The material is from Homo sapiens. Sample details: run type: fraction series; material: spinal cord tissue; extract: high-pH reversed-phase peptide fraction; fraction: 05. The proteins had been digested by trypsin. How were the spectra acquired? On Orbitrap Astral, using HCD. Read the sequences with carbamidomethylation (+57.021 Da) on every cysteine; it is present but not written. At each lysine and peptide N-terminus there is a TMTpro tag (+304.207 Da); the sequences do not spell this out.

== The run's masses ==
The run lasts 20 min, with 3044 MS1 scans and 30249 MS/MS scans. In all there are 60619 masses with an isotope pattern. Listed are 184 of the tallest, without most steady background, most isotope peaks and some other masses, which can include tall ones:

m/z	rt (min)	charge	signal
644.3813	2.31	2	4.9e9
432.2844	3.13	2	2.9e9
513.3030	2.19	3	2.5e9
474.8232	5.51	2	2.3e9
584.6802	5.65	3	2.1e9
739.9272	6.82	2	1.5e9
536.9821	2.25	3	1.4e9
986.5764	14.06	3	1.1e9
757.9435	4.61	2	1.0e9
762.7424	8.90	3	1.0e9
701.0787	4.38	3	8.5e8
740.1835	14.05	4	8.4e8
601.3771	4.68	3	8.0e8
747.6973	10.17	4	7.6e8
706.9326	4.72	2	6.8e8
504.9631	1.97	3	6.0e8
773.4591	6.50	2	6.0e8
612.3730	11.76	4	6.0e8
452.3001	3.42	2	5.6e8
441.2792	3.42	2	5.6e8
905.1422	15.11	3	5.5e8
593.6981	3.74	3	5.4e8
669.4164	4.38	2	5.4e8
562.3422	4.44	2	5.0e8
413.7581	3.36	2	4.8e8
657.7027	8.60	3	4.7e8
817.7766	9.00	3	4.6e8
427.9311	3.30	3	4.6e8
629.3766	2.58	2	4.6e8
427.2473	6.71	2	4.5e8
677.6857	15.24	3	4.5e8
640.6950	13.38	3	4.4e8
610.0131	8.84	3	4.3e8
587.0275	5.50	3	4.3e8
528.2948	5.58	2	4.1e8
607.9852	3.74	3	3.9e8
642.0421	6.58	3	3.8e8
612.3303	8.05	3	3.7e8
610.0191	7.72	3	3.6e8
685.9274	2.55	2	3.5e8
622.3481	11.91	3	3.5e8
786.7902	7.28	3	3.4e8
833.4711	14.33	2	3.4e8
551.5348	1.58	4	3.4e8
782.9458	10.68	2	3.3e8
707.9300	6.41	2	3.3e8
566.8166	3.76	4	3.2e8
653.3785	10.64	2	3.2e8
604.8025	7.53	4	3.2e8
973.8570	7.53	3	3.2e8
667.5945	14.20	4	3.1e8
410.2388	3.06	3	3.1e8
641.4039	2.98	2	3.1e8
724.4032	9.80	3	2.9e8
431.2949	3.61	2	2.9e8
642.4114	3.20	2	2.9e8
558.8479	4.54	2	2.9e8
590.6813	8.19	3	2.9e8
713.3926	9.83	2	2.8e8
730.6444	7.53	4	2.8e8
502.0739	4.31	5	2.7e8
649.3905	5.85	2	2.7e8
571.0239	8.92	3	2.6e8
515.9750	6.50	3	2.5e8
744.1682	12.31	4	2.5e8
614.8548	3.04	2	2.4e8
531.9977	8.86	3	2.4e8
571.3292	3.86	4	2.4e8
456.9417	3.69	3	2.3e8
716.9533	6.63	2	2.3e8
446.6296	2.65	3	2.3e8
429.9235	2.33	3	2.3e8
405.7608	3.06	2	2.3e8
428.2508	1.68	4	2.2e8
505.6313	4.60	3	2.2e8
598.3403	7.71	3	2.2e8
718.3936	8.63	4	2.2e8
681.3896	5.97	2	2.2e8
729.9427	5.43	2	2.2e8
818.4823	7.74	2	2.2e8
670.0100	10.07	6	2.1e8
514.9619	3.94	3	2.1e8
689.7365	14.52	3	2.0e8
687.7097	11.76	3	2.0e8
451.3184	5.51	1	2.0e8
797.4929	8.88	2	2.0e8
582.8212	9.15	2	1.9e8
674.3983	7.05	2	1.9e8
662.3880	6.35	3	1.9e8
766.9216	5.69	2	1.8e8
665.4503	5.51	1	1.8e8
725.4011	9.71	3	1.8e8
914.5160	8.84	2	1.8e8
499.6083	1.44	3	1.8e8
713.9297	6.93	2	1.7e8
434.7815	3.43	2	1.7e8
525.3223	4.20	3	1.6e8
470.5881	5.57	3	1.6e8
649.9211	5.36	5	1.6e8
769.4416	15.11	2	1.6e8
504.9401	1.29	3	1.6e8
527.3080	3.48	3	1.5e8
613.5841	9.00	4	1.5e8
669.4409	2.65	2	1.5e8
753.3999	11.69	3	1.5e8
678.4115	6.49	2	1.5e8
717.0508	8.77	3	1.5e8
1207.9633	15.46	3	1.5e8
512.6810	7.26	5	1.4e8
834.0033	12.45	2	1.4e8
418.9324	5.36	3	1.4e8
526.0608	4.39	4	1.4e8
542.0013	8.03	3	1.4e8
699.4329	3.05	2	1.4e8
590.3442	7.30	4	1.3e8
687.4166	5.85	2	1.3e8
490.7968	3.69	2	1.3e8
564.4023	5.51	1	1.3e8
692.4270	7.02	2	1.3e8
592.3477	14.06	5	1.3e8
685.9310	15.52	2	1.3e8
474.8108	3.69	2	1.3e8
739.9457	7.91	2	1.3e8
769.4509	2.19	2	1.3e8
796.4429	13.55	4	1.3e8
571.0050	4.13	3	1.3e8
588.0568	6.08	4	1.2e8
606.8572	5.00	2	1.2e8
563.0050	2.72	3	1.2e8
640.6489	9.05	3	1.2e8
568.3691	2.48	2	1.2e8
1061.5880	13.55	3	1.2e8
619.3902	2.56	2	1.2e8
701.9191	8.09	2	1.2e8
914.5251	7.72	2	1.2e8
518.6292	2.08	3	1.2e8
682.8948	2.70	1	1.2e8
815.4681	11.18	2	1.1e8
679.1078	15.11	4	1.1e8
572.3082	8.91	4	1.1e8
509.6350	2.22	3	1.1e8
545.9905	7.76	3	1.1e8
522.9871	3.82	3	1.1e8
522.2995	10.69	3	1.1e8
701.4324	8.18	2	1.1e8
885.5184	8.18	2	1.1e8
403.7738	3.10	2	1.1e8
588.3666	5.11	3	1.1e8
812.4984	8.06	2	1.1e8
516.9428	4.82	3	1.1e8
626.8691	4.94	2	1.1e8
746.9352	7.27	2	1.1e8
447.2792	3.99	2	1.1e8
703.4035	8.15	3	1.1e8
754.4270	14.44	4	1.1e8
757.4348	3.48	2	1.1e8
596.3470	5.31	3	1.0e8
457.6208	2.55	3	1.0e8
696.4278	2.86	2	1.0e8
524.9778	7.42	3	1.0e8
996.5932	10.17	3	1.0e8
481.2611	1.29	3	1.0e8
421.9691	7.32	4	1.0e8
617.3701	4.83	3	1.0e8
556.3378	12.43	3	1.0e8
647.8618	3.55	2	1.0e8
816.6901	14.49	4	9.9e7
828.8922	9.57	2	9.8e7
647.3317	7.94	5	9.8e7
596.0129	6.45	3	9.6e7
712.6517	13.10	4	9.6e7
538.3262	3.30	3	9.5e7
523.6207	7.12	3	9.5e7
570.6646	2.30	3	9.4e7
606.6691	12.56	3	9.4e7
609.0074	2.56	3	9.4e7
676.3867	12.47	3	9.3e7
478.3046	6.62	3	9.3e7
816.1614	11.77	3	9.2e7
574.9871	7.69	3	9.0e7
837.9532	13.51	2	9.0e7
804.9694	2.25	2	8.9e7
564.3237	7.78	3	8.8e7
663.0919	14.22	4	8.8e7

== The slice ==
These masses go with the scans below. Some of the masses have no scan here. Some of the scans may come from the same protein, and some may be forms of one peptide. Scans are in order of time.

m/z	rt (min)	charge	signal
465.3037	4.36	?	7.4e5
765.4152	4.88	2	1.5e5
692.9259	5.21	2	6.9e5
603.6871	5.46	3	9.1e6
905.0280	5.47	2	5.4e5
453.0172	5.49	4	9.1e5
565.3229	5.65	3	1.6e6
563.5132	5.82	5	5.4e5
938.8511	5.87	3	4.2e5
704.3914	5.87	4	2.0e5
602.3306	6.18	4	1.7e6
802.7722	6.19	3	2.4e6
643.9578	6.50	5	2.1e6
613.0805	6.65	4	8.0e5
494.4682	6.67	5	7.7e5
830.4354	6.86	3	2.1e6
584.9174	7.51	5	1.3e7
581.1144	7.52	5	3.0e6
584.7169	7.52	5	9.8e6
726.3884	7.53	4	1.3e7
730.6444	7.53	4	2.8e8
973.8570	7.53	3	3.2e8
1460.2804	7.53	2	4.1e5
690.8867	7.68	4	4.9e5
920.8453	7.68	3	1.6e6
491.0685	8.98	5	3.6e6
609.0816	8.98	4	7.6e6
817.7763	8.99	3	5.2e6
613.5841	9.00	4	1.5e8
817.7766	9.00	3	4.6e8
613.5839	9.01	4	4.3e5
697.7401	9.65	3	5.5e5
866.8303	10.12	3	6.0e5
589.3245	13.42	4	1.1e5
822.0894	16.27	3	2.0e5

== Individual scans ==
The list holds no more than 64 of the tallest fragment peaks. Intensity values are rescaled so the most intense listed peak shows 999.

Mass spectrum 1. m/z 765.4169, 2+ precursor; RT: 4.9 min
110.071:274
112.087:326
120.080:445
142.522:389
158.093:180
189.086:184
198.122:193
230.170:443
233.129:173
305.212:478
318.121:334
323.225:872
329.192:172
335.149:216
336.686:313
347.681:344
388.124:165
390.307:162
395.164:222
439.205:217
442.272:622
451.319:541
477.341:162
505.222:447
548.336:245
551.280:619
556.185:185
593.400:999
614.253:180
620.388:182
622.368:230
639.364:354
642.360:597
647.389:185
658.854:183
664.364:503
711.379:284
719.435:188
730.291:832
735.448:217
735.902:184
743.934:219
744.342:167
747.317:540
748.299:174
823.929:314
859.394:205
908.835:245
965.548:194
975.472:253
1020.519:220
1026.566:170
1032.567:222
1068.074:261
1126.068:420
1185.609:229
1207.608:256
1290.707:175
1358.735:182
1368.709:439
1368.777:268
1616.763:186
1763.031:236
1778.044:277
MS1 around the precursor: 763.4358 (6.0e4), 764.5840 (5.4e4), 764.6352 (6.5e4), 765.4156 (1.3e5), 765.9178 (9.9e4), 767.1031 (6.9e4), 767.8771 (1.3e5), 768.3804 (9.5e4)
Peak labels: none made
Match: unassigned

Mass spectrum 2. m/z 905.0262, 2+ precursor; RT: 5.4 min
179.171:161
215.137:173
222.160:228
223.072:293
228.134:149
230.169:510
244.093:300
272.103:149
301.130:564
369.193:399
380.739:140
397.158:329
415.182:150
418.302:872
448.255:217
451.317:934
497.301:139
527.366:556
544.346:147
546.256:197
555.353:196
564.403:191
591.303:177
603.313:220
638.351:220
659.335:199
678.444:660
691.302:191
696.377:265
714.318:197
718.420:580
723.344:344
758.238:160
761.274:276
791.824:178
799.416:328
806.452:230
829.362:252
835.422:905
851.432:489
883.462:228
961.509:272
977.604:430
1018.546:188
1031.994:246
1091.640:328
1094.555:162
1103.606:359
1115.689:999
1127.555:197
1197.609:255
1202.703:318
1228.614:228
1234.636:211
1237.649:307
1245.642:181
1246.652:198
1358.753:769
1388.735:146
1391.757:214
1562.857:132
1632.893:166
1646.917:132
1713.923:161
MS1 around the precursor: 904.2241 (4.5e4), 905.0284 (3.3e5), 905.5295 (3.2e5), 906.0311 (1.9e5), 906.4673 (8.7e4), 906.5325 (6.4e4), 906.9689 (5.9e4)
Peak labels: 418.302: b1 | 451.317: y1 | 527.366: a2 | 555.353: b2 | 564.403: y2 | 678.444: y3 | 696.377: y9++ | 718.420: b3 | 961.509: b5 | 977.604: y6 | 1018.546: b6 | 1091.640: y7 | 1228.614: b8-NH3 | 1245.642: b8 | 1246.652: b8 13C | 1358.753: b9 | 1391.757: y9
Match: LHYNEGLNIK (confidence 0.99)

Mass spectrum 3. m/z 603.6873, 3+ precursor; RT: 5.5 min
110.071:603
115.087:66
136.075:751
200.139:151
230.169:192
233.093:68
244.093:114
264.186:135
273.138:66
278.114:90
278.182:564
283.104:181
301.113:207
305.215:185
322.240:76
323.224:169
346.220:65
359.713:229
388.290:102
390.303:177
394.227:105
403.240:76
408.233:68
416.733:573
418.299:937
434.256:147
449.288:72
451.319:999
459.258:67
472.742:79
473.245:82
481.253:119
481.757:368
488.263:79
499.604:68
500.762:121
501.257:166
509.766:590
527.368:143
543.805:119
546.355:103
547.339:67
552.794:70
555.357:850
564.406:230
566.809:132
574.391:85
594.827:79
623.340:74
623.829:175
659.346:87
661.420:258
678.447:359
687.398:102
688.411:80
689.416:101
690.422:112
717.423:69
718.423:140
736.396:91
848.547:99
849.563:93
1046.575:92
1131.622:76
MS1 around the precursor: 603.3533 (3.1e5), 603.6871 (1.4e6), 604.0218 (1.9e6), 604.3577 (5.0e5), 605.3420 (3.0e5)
The same neutral mass as scan 2, in a different charge state and at about the same time. Shared peaks include scan 2's b1, b2, b3, y1, y2 and y3.
Peak labels: 110.071: Imm-H | 136.075: Imm-Y | 244.093: int(NE) | 278.114: int(YN) | 278.182: b2++ | 283.104: int(NEG-H2O) | 301.113: int(NEG) | 305.215: cleaved tag | 359.713: b3++ | 390.303: a1 | 416.733: b4++ | 418.299: b1 | 451.319: y1 | 472.742: b5-NH3++ | 473.245: b5-NH3++ 13C | 481.253: b5++ | 500.762: b6-H2O++ | 501.257: b6-NH3++ | 509.766: b6++ | 527.368: a2 | 555.357: b2 | 564.406: y2 | 623.340: b8++ | 661.420: y3-NH3 | 678.447: y3 | 690.422: a3 | 718.423: b3 | 848.547: y5 | 1131.622: b7
Match: LHYNEGLNIK (confidence 0.99)

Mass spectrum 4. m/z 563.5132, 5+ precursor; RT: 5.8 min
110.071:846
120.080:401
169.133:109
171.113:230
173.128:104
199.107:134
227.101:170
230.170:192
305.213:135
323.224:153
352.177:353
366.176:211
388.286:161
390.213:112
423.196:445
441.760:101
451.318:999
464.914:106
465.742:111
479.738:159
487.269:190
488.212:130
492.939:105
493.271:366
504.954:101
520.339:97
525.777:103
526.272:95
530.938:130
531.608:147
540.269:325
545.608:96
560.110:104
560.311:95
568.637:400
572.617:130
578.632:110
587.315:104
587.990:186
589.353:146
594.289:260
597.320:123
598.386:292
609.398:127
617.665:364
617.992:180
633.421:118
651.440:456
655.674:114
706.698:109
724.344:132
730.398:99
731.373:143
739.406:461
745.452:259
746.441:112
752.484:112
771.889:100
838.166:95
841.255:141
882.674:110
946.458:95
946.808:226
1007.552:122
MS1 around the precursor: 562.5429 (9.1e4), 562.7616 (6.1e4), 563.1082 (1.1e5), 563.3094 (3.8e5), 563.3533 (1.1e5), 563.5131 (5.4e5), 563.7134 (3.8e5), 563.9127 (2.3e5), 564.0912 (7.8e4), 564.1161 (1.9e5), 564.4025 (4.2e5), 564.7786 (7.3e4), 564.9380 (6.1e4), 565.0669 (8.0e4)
Peak labels: 110.071: Imm-H | 120.080: Imm-F | 171.113: int(PT-CO) | 199.107: int(PT) | 227.101: int(PE) | 305.213: cleaved tag | 366.176: b3++ | 423.196: b4++ | 451.318: y1 | 479.738: b5++ | 488.212: int(PEFN) | 493.271: b7+++ | 520.339: int(SK) | 560.110: prec-NH3^5 | 560.311: prec-NH3^5 13C | 568.637: b9+++ | 594.289: b2 | 617.665: b10+++ | 633.421: y3-H2O | 651.440: y3 | 655.674: b11+++ | 730.398: b7-H2O++ | 739.406: b7++ | 752.484: y4
Match: CEHNLSKPEFNPTSIK (confidence 0.99)

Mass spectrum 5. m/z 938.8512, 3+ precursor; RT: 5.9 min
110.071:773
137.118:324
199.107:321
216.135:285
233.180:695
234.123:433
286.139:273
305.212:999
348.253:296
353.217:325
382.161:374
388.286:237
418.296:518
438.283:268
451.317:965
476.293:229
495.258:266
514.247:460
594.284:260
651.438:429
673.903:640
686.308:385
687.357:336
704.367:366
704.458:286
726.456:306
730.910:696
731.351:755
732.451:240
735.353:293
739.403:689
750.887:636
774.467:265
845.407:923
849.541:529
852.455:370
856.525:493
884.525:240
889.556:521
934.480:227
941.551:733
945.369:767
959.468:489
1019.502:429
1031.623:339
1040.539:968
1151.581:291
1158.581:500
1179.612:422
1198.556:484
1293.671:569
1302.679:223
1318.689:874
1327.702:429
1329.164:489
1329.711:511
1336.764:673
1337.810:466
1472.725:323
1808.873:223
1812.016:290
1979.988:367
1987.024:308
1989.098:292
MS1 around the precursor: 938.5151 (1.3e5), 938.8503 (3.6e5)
Peak labels: 110.071: Imm-H | 286.139: int(PTS) | 305.212: cleaved tag | 451.317: y1 | 514.247: b6-H2O++ | 594.284: b2 | 651.438: y3 | 731.351: b3 | 739.403: b7++ | 849.541: y5 | 852.455: b9++ | 1336.764: y9
Match: CEHNLSKPEFNPTSIK via the M+1 peak (confidence 0.80)

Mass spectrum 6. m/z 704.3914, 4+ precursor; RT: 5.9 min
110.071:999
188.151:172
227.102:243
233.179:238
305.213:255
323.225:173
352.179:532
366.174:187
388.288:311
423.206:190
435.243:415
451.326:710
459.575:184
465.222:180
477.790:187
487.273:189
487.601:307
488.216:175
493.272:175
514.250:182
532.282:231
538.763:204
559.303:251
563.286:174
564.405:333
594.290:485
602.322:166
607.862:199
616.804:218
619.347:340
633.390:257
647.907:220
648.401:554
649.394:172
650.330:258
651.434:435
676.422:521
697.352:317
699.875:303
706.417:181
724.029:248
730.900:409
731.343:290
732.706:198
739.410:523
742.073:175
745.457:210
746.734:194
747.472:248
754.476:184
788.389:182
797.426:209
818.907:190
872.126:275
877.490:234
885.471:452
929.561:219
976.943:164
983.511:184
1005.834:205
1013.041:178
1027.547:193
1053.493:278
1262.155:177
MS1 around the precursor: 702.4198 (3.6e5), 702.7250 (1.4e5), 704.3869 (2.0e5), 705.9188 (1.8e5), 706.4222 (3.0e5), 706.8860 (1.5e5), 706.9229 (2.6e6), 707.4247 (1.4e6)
Peak labels: 110.071: Imm-H | 305.213: cleaved tag | 366.174: b3++ | 423.206: b4++ | 451.326: y1 | 488.216: int(PEFN) | 493.272: b7+++ | 514.250: b6-H2O++ | 564.405: y2 | 594.290: b2 | 651.434: y3 | 699.875: prec-NH3++++ | 730.900: b7-NH3++ | 731.343: b3 | 739.410: b7++ | 747.472: int(NLSK)
Match: CEHNLSKPEFNPTSIK via the M+1 peak (confidence 0.75)

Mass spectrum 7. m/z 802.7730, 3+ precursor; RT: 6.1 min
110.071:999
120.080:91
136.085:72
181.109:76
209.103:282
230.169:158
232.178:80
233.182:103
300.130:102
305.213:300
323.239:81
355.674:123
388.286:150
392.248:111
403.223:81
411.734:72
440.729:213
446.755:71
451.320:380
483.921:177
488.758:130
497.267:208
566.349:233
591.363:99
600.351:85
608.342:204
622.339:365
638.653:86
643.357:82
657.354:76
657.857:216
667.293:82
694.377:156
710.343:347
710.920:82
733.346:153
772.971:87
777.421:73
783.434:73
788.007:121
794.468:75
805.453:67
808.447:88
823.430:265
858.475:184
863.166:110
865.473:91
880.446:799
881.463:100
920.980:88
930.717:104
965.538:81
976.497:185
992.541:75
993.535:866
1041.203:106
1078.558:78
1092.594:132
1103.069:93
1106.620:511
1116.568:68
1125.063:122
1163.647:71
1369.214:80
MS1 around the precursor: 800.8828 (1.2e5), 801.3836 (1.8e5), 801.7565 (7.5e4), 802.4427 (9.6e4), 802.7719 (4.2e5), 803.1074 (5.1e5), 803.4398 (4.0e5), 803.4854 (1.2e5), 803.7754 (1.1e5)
Peak labels: 110.071: Imm-H | 181.109: int(HA-CO) | 209.103: int(HA) | 300.130: int(ANN) | 305.213: cleaved tag | 392.248: b1 | 451.320: y1 | 488.758: y6-NH3++ | 497.267: y6++ | 566.349: y2 | 622.339: b9++ | 657.857: b10++ | 710.343: b4 | 783.434: y12-H2O++ | 808.447: y4 | 823.430: b5 | 880.446: b6 | 920.980: b15++ | 965.538: a7 | 976.497: y6-NH3 | 993.535: b7 | 1092.594: y7 | 1106.620: b8 | 1163.647: y8
Match: SCGTIGLIHAVANNQDK (confidence 0.99)

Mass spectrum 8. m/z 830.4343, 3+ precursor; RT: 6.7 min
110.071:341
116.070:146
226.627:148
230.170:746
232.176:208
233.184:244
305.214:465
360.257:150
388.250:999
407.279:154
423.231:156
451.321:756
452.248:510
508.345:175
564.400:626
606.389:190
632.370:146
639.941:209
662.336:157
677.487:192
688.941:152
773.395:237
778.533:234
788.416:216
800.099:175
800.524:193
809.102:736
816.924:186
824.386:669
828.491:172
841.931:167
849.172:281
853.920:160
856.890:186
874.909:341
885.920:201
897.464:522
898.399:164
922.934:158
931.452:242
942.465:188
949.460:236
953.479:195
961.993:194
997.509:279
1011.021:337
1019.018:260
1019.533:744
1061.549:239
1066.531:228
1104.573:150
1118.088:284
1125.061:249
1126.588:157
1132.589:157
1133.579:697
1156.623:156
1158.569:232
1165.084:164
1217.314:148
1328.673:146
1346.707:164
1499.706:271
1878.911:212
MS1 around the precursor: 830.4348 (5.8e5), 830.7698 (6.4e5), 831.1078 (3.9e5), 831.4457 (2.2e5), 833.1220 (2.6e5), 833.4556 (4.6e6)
Peak labels: 110.071: Imm-H | 305.214: cleaved tag | 451.321: y1 | 452.248: b1 | 564.400: y2 | 632.370: b3-CH4SO | 677.487: y3 | 778.533: y4 | 809.102: prec-CH4SO+++ | 828.491: b5-CH4SO | 897.464: y14++ | 898.399: b14-NH3++ | 961.993: y15-H2O++ | 1011.021: y16-NH3++ | 1019.533: y16++ | 1328.673: y10-H2O | 1346.707: y10
Match: M[Oxidation]PFPVNHGASSEDTLLK with a sodium ion in place of a proton (+21.982 Da) (unlocalised) (confidence 0.40)

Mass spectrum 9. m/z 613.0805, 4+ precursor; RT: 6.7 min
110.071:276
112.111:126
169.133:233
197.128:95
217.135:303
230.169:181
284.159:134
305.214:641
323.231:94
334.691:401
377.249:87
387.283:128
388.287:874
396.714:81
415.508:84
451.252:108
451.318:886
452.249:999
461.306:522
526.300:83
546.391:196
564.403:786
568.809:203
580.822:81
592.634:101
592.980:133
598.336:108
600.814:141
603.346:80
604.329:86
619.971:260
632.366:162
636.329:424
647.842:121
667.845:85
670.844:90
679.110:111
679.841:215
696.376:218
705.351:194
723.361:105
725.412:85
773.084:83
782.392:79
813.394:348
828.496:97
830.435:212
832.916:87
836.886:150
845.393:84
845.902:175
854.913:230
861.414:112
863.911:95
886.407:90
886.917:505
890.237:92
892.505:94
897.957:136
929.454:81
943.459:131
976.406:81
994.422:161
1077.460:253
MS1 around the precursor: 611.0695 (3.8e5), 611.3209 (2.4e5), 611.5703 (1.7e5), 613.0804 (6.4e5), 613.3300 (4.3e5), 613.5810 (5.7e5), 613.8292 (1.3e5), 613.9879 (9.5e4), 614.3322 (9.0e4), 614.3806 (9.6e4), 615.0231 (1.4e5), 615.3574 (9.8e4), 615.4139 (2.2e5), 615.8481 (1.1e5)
Peak labels: 110.071: Imm-H | 305.214: cleaved tag | 451.318: y1 | 452.249: b1 | 546.391: y2-H2O | 564.403: y2 | 580.822: y8-H2O++ | 600.814: b8++ | 636.329: b9++ | 670.844: b10-H2O++ | 679.841: b10++ | 696.376: b3 | 723.361: b11++ | 828.496: b5-CH4SO | 836.886: b13-NH3++ | 845.393: b13++ | 886.917: b14++ | 892.505: b5 | 943.459: b15++
Match: M[Oxidation]PFPVNHGASSEDT[Dehydrated]LLK (confidence 0.65) or M[Oxidation]PFPVNHGASSED[Dehydrated]TLLK (confidence 0.15) or M[Oxidation]PFPVNHGASSE[Dehydrated]DTLLK (confidence 0.05)

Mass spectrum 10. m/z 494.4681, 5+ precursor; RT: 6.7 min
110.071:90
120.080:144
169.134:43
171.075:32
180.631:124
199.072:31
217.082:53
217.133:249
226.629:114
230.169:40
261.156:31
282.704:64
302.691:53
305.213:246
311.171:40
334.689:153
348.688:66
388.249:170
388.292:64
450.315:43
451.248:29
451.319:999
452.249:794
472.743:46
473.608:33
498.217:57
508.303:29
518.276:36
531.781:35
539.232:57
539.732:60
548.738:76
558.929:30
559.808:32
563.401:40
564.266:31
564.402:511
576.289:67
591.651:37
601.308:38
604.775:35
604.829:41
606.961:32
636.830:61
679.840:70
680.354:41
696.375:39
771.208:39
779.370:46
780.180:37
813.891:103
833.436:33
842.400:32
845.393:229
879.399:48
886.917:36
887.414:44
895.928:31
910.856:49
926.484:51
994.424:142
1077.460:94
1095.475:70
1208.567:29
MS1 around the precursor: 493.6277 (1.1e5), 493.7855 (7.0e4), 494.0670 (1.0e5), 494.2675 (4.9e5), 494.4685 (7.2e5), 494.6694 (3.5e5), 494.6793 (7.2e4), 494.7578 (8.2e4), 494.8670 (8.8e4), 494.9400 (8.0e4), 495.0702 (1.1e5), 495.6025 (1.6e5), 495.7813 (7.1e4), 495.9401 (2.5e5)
Peak labels: 110.071: Imm-H | 120.080: Imm-F | 199.072: int(SE-H2O) | 217.082: int(SE) | 282.704: y2++ | 305.213: cleaved tag | 311.171: int(PVN) | 451.319: y1 | 452.249: b1 | 564.402: y2 | 576.289: int(PVNHGA) | 679.840: b10++ | 696.375: b3 | 779.370: b12-NH3++ | 845.393: b13++ | 886.917: b14-H2O++ | 887.414: b14-NH3++ | 895.928: b14++
Match: M[Oxidation]PFPVNHGASSEDTLLK via the M+1 peak (confidence 0.75)

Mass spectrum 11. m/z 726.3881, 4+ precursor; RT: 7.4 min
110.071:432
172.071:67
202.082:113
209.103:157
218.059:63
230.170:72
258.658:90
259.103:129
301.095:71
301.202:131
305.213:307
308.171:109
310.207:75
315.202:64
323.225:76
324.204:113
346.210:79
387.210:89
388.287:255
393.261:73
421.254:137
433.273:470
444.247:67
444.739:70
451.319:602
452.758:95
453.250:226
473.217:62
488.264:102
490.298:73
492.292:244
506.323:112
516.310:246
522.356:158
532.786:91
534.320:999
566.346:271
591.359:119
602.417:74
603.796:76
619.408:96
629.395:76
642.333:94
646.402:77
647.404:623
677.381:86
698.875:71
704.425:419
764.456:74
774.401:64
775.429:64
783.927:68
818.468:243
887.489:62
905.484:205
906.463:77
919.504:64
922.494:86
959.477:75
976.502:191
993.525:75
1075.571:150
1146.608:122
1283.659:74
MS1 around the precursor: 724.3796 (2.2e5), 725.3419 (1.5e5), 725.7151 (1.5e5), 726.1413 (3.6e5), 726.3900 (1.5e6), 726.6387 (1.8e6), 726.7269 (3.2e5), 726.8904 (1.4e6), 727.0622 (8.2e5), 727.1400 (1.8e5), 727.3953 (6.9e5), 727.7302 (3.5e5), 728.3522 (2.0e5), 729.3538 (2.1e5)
Peak labels: none made
Match: unassigned

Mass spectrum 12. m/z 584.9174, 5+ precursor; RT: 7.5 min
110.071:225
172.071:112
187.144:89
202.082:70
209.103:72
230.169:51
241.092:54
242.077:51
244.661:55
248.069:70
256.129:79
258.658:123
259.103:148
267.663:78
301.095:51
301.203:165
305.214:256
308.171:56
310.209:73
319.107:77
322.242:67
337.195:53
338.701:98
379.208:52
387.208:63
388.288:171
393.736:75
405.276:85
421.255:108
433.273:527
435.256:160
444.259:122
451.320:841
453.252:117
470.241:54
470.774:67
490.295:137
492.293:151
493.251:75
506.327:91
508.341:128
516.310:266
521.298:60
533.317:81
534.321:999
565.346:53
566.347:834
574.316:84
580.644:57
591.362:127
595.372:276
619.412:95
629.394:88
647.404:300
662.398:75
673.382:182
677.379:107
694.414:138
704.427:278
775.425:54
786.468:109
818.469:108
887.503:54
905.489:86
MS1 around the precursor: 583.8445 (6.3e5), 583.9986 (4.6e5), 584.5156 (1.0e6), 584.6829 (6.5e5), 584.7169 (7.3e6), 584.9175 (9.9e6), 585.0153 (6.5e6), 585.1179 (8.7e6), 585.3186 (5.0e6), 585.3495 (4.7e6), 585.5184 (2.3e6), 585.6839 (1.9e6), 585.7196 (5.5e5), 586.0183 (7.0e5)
Peak labels: 110.071: Imm-H | 172.071: int(GN) | 202.082: int(NS) | 209.103: int(HA) | 241.092: int(GNS-H2O) | 248.069: int(SC) | 259.103: int(GNS) | 301.095: int(CGT-H2O) | 305.214: cleaved tag | 308.171: int(HAV) | 319.107: int(CGT) | 338.701: y3-H2O++ | 379.208: int(HAVA) | 405.276: a1 | 421.255: int(GLIH) | 433.273: b1 | 451.320: y1 | 506.327: a2 | 516.310: b2-H2O | 534.321: b2 | 566.347: y2 | 619.412: a3 | 629.394: b3-H2O | 647.404: b3 | 677.379: y3-NH3 | 704.427: b4 | 818.469: b5
Match: QTIGNSCGTIGLIHAVANNQDK via the M+1 peak (confidence 0.90)

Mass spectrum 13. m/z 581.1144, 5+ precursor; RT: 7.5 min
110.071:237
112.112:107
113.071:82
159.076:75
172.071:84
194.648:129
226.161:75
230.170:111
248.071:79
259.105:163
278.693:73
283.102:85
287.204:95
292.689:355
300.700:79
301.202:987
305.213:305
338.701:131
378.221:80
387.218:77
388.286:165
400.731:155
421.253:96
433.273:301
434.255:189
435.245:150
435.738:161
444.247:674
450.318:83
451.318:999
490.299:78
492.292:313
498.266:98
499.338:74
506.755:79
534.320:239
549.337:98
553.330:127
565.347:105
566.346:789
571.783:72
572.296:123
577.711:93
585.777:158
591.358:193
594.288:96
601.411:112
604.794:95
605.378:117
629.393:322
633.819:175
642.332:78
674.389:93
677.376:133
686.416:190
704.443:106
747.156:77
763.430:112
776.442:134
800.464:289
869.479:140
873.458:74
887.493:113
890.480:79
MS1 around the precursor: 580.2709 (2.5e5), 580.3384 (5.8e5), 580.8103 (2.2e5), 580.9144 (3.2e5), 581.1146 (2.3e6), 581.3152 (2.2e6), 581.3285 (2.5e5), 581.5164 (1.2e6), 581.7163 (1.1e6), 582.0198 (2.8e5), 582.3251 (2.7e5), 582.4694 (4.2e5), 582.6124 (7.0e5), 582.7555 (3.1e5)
Peak labels: none made
Match: unassigned

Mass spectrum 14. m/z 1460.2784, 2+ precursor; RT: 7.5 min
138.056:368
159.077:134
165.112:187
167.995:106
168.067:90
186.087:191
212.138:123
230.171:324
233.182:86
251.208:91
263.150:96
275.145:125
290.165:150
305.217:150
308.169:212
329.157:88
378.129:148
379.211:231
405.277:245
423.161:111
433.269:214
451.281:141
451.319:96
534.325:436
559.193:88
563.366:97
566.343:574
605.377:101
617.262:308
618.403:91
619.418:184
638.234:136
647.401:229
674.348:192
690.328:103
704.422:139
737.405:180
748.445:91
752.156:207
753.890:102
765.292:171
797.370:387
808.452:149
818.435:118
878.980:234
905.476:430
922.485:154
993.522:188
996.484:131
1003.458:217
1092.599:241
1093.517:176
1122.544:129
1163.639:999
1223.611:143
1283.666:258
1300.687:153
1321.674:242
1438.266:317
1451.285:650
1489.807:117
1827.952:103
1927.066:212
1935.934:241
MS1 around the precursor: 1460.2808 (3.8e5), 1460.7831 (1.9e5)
Compared with scan 7, the neutral mass is about 513.25 Da heavier. Recurring here: scan 7's y1, y2, y4, y7 and y8. Moved by the same mass, divided by the ion's charge: that scan's b4 to 1223.611 (b9 here), b9++ to 878.980 (b14++ here).
Peak labels: 159.077: int(GT) | 186.087: int(AN) | 308.169: int(HAV) | 405.277: a1 | 433.269: b1 | 451.319: y1 | 534.325: b2 | 566.343: y2 | 619.418: a3 | 647.401: b3 | 704.422: b4 | 808.452: y4 | 878.980: b14++ | 905.476: y5-NH3 | 922.485: y5 | 993.522: y6 | 1092.599: y7 | 1122.544: b8 | 1163.639: y8 | 1223.611: b9 | 1283.666: y9-NH3 | 1300.687: y9 | 1451.285: prec-H2O++ | 1827.952: b15 | 1927.066: b16
Match: QTIGNSCGTIGLIHAVANNQDK (confidence 0.99)

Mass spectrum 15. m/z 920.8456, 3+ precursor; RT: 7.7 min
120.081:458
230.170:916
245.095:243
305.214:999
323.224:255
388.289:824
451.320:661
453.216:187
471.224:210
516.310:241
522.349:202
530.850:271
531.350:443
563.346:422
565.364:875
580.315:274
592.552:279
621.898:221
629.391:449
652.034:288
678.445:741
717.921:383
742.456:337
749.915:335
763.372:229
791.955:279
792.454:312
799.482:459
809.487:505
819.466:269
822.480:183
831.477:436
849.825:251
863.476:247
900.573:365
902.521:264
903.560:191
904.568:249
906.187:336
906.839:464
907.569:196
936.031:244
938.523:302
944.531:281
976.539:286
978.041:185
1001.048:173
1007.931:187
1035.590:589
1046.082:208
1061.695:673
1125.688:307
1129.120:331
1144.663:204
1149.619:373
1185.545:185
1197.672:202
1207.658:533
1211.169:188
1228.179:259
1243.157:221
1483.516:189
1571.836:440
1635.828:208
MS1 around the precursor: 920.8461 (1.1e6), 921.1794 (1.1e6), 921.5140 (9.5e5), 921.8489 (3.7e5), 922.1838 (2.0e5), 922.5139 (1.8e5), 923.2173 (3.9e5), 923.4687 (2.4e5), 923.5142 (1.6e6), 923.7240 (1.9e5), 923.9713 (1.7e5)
Peak labels: 305.214: cleaved tag | 451.320: y1 | 471.224: int(PEML) | 516.310: b2-CH4SO | 563.346: b4++ | 565.364: y2 | 580.315: b2 | 629.391: b3-CH4SO | 678.445: y3 | 749.915: b7++ | 792.454: y4-NH3 | 809.487: y4 | 863.476: b9++ | 938.523: y5 | 976.539: b11++ | 1035.590: y6 | 1061.695: b4-CH4SO | 1125.688: b4 | 1149.619: y7 | 1571.836: y11-CH4SO | 1635.828: y11
Match: M[Oxidation]QLKPM[Oxidation]EINPEMLNK (confidence 0.99)

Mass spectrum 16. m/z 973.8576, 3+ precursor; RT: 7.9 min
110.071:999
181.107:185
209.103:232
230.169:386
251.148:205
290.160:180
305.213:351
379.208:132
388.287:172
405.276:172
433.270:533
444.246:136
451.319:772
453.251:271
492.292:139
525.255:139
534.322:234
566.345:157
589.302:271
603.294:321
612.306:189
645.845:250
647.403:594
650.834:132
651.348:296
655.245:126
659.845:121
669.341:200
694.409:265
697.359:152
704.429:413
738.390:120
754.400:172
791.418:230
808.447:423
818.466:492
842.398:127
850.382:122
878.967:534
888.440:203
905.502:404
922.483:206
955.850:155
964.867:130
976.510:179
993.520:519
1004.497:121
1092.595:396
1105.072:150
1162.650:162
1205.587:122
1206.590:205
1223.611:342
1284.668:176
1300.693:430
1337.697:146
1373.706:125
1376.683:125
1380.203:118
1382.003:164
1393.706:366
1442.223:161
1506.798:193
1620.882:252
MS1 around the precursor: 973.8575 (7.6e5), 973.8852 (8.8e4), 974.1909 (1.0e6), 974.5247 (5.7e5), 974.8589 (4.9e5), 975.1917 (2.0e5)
The same neutral mass as scan 14, at another charge and at about the same time. Recurring here: scan 14's b14++, y1, y2, y4, y5, y6, y7 and y9.
Peak labels: 110.071: Imm-H | 181.107: int(HA-CO) | 209.103: int(HA) | 251.148: int(IH) | 305.213: cleaved tag | 379.208: int(HAVA) | 405.276: a1 | 433.270: b1 | 451.319: y1 | 534.322: b2 | 566.345: y2 | 647.403: b3 | 694.409: y3 | 704.429: b4 | 791.418: y4-NH3 | 808.447: y4 | 818.466: b5 | 878.967: b14++ | 905.502: b6 | 922.483: y5 | 976.510: y6-NH3 | 993.520: y6 | 1092.595: y7 | 1105.072: b19-NH3++ | 1205.587: b9-H2O | 1206.590: b9-NH3 | 1223.611: b9 | 1300.693: y9 | 1376.683: b11-NH3 | 1393.706: b11 | 1506.798: b12
Match: QTIGNSCGTIGLIHAVANNQDK (confidence 0.99)

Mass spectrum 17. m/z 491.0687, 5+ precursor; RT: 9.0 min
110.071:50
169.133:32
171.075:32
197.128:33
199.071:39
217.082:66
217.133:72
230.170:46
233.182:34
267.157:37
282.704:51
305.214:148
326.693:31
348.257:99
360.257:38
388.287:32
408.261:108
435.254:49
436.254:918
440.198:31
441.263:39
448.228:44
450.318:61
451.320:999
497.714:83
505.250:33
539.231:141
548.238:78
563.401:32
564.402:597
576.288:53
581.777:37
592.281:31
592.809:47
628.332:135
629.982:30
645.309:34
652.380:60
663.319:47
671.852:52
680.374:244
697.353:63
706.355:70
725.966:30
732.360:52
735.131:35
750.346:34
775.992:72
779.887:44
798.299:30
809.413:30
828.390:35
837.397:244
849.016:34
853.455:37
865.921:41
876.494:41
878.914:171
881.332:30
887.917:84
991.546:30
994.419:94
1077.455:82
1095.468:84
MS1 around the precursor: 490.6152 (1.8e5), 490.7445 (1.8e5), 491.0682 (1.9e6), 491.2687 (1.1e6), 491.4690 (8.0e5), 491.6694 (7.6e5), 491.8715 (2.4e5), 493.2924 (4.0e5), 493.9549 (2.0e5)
Peak labels: 110.071: Imm-H | 169.133: int(PV-CO) | 197.128: int(PV) | 199.071: int(SE-H2O) | 217.082: int(SE) | 282.704: y2++ | 305.214: cleaved tag | 408.261: a1 | 436.254: b1 | 448.228: int(PVNH) | 451.320: y1 | 505.250: int(PVNHG) | 564.402: y2 | 576.288: int(PVNHGA) | 592.809: b8++ | 628.332: b9++ | 652.380: a3 | 671.852: b10++ | 680.374: b3 | 706.355: b11-H2O++ | 779.887: b12++ | 828.390: b13-H2O++ | 837.397: b13++ | 876.494: b5 | 878.914: b14-H2O++ | 887.917: b14++
Match: MPFPVNHGASSEDTLLK (confidence 0.99)

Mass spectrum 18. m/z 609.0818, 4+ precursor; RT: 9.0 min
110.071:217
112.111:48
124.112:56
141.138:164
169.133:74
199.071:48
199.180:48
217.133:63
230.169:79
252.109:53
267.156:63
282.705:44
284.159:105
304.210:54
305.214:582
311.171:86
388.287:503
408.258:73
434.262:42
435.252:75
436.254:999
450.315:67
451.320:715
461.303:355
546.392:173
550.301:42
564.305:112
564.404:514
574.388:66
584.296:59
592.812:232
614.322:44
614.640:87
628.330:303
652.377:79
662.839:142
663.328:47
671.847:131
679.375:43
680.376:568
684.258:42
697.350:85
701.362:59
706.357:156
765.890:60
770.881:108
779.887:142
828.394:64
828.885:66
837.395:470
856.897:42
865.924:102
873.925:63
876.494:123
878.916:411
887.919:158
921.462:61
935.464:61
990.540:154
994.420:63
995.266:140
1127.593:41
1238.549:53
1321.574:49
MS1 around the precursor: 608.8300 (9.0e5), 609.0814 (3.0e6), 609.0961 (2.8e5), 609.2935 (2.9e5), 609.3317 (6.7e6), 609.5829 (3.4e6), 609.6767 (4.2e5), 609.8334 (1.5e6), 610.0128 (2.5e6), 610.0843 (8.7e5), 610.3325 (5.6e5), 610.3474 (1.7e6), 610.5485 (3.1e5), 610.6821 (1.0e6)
Peak labels: 110.071: Imm-H | 199.071: int(S[Dehydrated]E) | 252.109: int(NH) | 282.705: y2++ | 305.214: cleaved tag | 311.171: int(PVN) | 408.258: a1 | 436.254: b1 | 451.320: y1 | 546.392: y2-H2O | 564.305: b7++ | 564.404: y2 | 584.296: b8-NH3++ | 592.812: b8++ | 628.330: b9++ | 652.377: a3 | 662.839: b10-H2O++ | 663.328: b10-NH3++ | 671.847: b10++ | 680.376: b3 | 697.350: b11-H2O++ | 706.357: b11++ | 770.881: b12++ | 828.394: b13++ | 876.494: b5 | 878.916: b14++ | 935.464: b15++ | 990.540: b6 | 1127.593: b7
Match: MPFPVNHGASS[Dehydrated]EDTLLK (confidence 0.45) or MPFPVNHGAS[Dehydrated]SEDTLLK (confidence 0.25) or MPFPVNHGASSEDT[Dehydrated]LLK (confidence 0.10) or MPFPVNHGASSED[Dehydrated]TLLK (confidence 0.05)

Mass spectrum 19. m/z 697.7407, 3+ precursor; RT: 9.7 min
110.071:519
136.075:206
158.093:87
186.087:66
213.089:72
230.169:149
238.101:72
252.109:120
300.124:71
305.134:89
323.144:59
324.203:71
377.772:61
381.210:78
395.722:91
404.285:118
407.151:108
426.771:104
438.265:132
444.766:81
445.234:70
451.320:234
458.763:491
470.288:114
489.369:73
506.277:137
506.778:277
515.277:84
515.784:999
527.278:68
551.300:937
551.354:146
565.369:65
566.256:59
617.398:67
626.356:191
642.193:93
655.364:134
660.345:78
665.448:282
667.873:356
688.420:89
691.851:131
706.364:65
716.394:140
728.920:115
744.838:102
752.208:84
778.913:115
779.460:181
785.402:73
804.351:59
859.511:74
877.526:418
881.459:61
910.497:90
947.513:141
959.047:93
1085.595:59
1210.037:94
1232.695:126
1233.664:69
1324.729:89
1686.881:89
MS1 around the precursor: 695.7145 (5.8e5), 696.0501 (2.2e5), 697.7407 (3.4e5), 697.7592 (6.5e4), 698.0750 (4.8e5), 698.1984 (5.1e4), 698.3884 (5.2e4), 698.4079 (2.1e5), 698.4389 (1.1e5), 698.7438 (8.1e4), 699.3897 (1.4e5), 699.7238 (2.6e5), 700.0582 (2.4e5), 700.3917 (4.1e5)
Peak labels: 110.071: Imm-H | 158.093: int(NA-CO) | 186.087: int(NA) | 252.109: int(HN) | 323.144: int(HNA) | 404.285: b1 | 451.320: y1 | 458.763: b5++ | 506.778: b6-H2O++ | 515.784: b6++ | 551.300: b7++ | 551.354: b2 | 665.448: y3 | 779.460: b4 | 859.511: y5-H2O | 877.526: y5
Match: VFLDHNALPDTLK (confidence 0.99)

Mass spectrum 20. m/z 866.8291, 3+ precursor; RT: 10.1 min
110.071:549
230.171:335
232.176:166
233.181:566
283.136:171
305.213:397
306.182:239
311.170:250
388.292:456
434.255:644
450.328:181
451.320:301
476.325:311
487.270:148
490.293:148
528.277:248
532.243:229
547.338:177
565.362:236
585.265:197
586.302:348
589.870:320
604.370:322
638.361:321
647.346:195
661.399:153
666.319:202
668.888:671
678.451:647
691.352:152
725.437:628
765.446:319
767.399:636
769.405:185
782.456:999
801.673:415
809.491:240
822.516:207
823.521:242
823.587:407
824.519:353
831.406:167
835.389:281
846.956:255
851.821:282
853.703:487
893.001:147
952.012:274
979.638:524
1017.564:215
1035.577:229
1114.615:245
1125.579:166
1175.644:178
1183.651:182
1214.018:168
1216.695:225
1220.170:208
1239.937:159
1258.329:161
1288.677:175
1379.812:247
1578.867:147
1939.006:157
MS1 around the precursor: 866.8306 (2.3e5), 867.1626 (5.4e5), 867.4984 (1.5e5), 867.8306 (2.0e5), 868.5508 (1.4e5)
Compared with scan 15, this peptide measures about 162.05 Da lighter. Shared peaks include that scan's y1, y2, y3, y4 and y6. Moved by the same mass, divided by the ion's charge: that scan's b7++ to 668.888 (b6++ here), b9++ to 782.456 (b8++ here).
Peak labels: 305.213: cleaved tag | 434.255: b1 | 451.320: y1 | 547.338: b2 | 565.362: y2 | 585.265: int(PMEIN) | 604.370: b5++ | 661.399: int(KPM) | 668.888: b6++ | 678.451: y3 | 725.437: b7++ | 782.456: b8++ | 809.491: y4 | 952.012: b11-H2O++ | 979.638: b3 | 1017.564: b12++ | 1035.577: y6
Match: Q[Deamidated]LKPMEINPEMLNK (confidence 0.99)

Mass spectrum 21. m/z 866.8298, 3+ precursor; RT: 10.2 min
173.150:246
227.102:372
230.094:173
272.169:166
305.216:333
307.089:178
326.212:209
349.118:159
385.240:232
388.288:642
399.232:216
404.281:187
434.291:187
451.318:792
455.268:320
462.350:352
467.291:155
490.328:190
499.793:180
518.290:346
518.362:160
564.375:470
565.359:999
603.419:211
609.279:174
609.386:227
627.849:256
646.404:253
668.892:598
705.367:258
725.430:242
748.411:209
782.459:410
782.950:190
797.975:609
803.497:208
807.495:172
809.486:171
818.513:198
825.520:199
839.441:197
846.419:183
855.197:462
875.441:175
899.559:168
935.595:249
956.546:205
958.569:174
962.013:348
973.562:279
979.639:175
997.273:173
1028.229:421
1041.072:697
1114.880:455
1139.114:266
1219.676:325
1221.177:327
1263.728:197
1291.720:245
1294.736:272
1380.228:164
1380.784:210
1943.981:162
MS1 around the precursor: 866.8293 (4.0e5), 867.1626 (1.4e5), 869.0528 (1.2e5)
Same precursor as scan 20 and at about the same time. Recurring here: that scan's b3, b6++, b7++, b8++, y1, y2 and y4.
Peak labels: 434.291: y1-NH3 | 451.318: y1 | 490.328: b3++ | 518.290: y6++ | 565.359: y2 | 668.892: b6++ | 725.430: b7++ | 782.459: b8++ | 809.486: y4 | 979.639: b3
Match: Q[Deamidated]LKPMEINPEMLNK (confidence 0.98)

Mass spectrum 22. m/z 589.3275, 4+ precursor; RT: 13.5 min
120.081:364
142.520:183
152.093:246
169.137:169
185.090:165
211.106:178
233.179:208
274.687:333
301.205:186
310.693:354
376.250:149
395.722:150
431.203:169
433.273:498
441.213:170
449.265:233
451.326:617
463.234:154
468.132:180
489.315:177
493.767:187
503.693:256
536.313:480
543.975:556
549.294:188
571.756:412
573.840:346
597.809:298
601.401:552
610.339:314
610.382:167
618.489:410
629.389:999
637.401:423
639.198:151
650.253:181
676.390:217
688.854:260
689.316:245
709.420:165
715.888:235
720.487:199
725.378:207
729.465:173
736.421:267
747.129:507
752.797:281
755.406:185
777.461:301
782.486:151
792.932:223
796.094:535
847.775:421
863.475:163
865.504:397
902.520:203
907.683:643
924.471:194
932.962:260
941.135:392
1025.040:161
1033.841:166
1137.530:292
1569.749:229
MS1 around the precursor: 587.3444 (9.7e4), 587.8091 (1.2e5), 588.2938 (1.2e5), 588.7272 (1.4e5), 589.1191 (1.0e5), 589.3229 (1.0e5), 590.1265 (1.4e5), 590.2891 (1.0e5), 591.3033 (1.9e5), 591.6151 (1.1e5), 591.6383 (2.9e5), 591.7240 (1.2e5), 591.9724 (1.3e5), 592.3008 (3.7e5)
Peak labels: 120.081: Imm-F | 310.693: y2-NH3++ | 376.250: b1 | 433.273: b2 | 451.326: y1 | 601.401: a4 | 629.389: b4 | 637.401: y2 | 863.475: y12++ | 865.504: y4
Match: AGPVVTDNGNFILDWK (confidence 0.90)

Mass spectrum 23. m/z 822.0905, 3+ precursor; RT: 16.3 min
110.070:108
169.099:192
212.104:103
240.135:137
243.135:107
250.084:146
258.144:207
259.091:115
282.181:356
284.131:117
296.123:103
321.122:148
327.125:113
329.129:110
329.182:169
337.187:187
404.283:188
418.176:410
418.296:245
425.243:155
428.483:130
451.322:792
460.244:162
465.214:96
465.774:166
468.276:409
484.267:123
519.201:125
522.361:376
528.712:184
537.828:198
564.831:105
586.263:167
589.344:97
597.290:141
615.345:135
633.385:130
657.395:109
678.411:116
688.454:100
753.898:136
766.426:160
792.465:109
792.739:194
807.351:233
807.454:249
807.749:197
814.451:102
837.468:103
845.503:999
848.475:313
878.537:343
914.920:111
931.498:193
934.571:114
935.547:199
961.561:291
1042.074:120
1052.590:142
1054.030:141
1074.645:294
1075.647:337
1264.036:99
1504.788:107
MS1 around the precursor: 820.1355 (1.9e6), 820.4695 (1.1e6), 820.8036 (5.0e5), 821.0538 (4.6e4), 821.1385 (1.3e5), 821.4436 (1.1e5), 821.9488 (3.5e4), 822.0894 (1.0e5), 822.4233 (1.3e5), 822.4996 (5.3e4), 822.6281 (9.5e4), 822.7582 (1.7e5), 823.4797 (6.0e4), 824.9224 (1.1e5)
Peak labels: 250.084: y2 | 321.122: y3 | 418.176: y4 | 586.263: y6 | 878.537: b5 | 935.547: b6 | 1504.788: b11-H2O
Match: FVDVLGLEEESLGSVPAPACA (confidence 0.85)

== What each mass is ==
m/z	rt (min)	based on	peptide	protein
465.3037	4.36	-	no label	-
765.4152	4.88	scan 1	no label	-
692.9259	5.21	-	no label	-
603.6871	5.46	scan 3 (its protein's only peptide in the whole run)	LHYNEGLNIK	PPP1R2B (or a close relative) (rests on one peptide)
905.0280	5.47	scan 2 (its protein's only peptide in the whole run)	LHYNEGLNIK	PPP1R2B (or a close relative) (rests on one peptide)
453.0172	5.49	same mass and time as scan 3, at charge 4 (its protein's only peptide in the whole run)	LHYNEGLNIK	PPP1R2B (or a close relative) (rests on one peptide)
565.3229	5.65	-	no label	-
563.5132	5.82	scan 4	CEHNLSKPEFNPTSIK	DCTN4
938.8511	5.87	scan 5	CEHNLSKPEFNPTSIK via the M+1 peak (uncertain)	DCTN4, if the peptide is right
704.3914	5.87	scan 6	CEHNLSKPEFNPTSIK via the M+1 peak (uncertain)	DCTN4, if the peptide is right
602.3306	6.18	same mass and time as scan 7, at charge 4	SCGTIGLIHAVANNQDK	UCHL1
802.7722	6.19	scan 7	SCGTIGLIHAVANNQDK	UCHL1
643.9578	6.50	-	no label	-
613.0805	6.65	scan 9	M[Oxidation]PFPVNHGASSEDT[Dehydrated]LLK (site uncertain)	UCHL1
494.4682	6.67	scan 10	M[Oxidation]PFPVNHGASSEDTLLK via the M+1 peak (uncertain)	UCHL1, if the peptide is right
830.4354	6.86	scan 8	M[Oxidation]PFPVNHGASSEDTLLK, carrying a sodium ion in place of a proton (+21.982 Da) at an undetermined site (only a guess)	UCHL1, if the peptide is right
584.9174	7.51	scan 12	QTIGNSCGTIGLIHAVANNQDK via the M+1 peak	UCHL1
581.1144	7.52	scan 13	no label	-
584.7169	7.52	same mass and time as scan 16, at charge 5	QTIGNSCGTIGLIHAVANNQDK	UCHL1
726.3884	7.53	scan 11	no label	-
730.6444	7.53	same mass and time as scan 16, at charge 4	QTIGNSCGTIGLIHAVANNQDK	UCHL1
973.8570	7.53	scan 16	QTIGNSCGTIGLIHAVANNQDK	UCHL1
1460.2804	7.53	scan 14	QTIGNSCGTIGLIHAVANNQDK	UCHL1
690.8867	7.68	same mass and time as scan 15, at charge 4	M[Oxidation]QLKPM[Oxidation]EINPEMLNK	UCHL1
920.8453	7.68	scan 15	M[Oxidation]QLKPM[Oxidation]EINPEMLNK	UCHL1
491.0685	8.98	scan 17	MPFPVNHGASSEDTLLK	UCHL1
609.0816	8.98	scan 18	MPFPVNHGASS[Dehydrated]EDTLLK (site uncertain)	UCHL1
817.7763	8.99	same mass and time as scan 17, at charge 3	MPFPVNHGASSEDTLLK	UCHL1
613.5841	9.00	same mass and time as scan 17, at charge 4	MPFPVNHGASSEDTLLK	UCHL1
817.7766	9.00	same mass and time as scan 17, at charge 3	MPFPVNHGASSEDTLLK	UCHL1
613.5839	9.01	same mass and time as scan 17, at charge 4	MPFPVNHGASSEDTLLK	UCHL1
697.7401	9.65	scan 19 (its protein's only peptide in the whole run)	VFLDHNALPDTLK	ITGB2 (rests on one peptide)
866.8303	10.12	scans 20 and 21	Q[Deamidated]LKPMEINPEMLNK	UCHL1
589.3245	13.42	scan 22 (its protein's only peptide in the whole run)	AGPVVTDNGNFILDWK	RPIA (rests on one peptide)
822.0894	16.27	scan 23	FVDVLGLEEESLGSVPAPACA	UCHL1

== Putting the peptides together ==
- Scans 7, 9, 12, 14, 15, 16, 17, 18, 20, 21 and 23: 6 peptides of Ubiquitin carboxyl-terminal hydrolase isozyme L1 (UCHL1, P09936). These scans cover residues 1-15, 28-48, 84-105 and 179-195 of its 223 residues. Scans 8 and 10 may belong here too.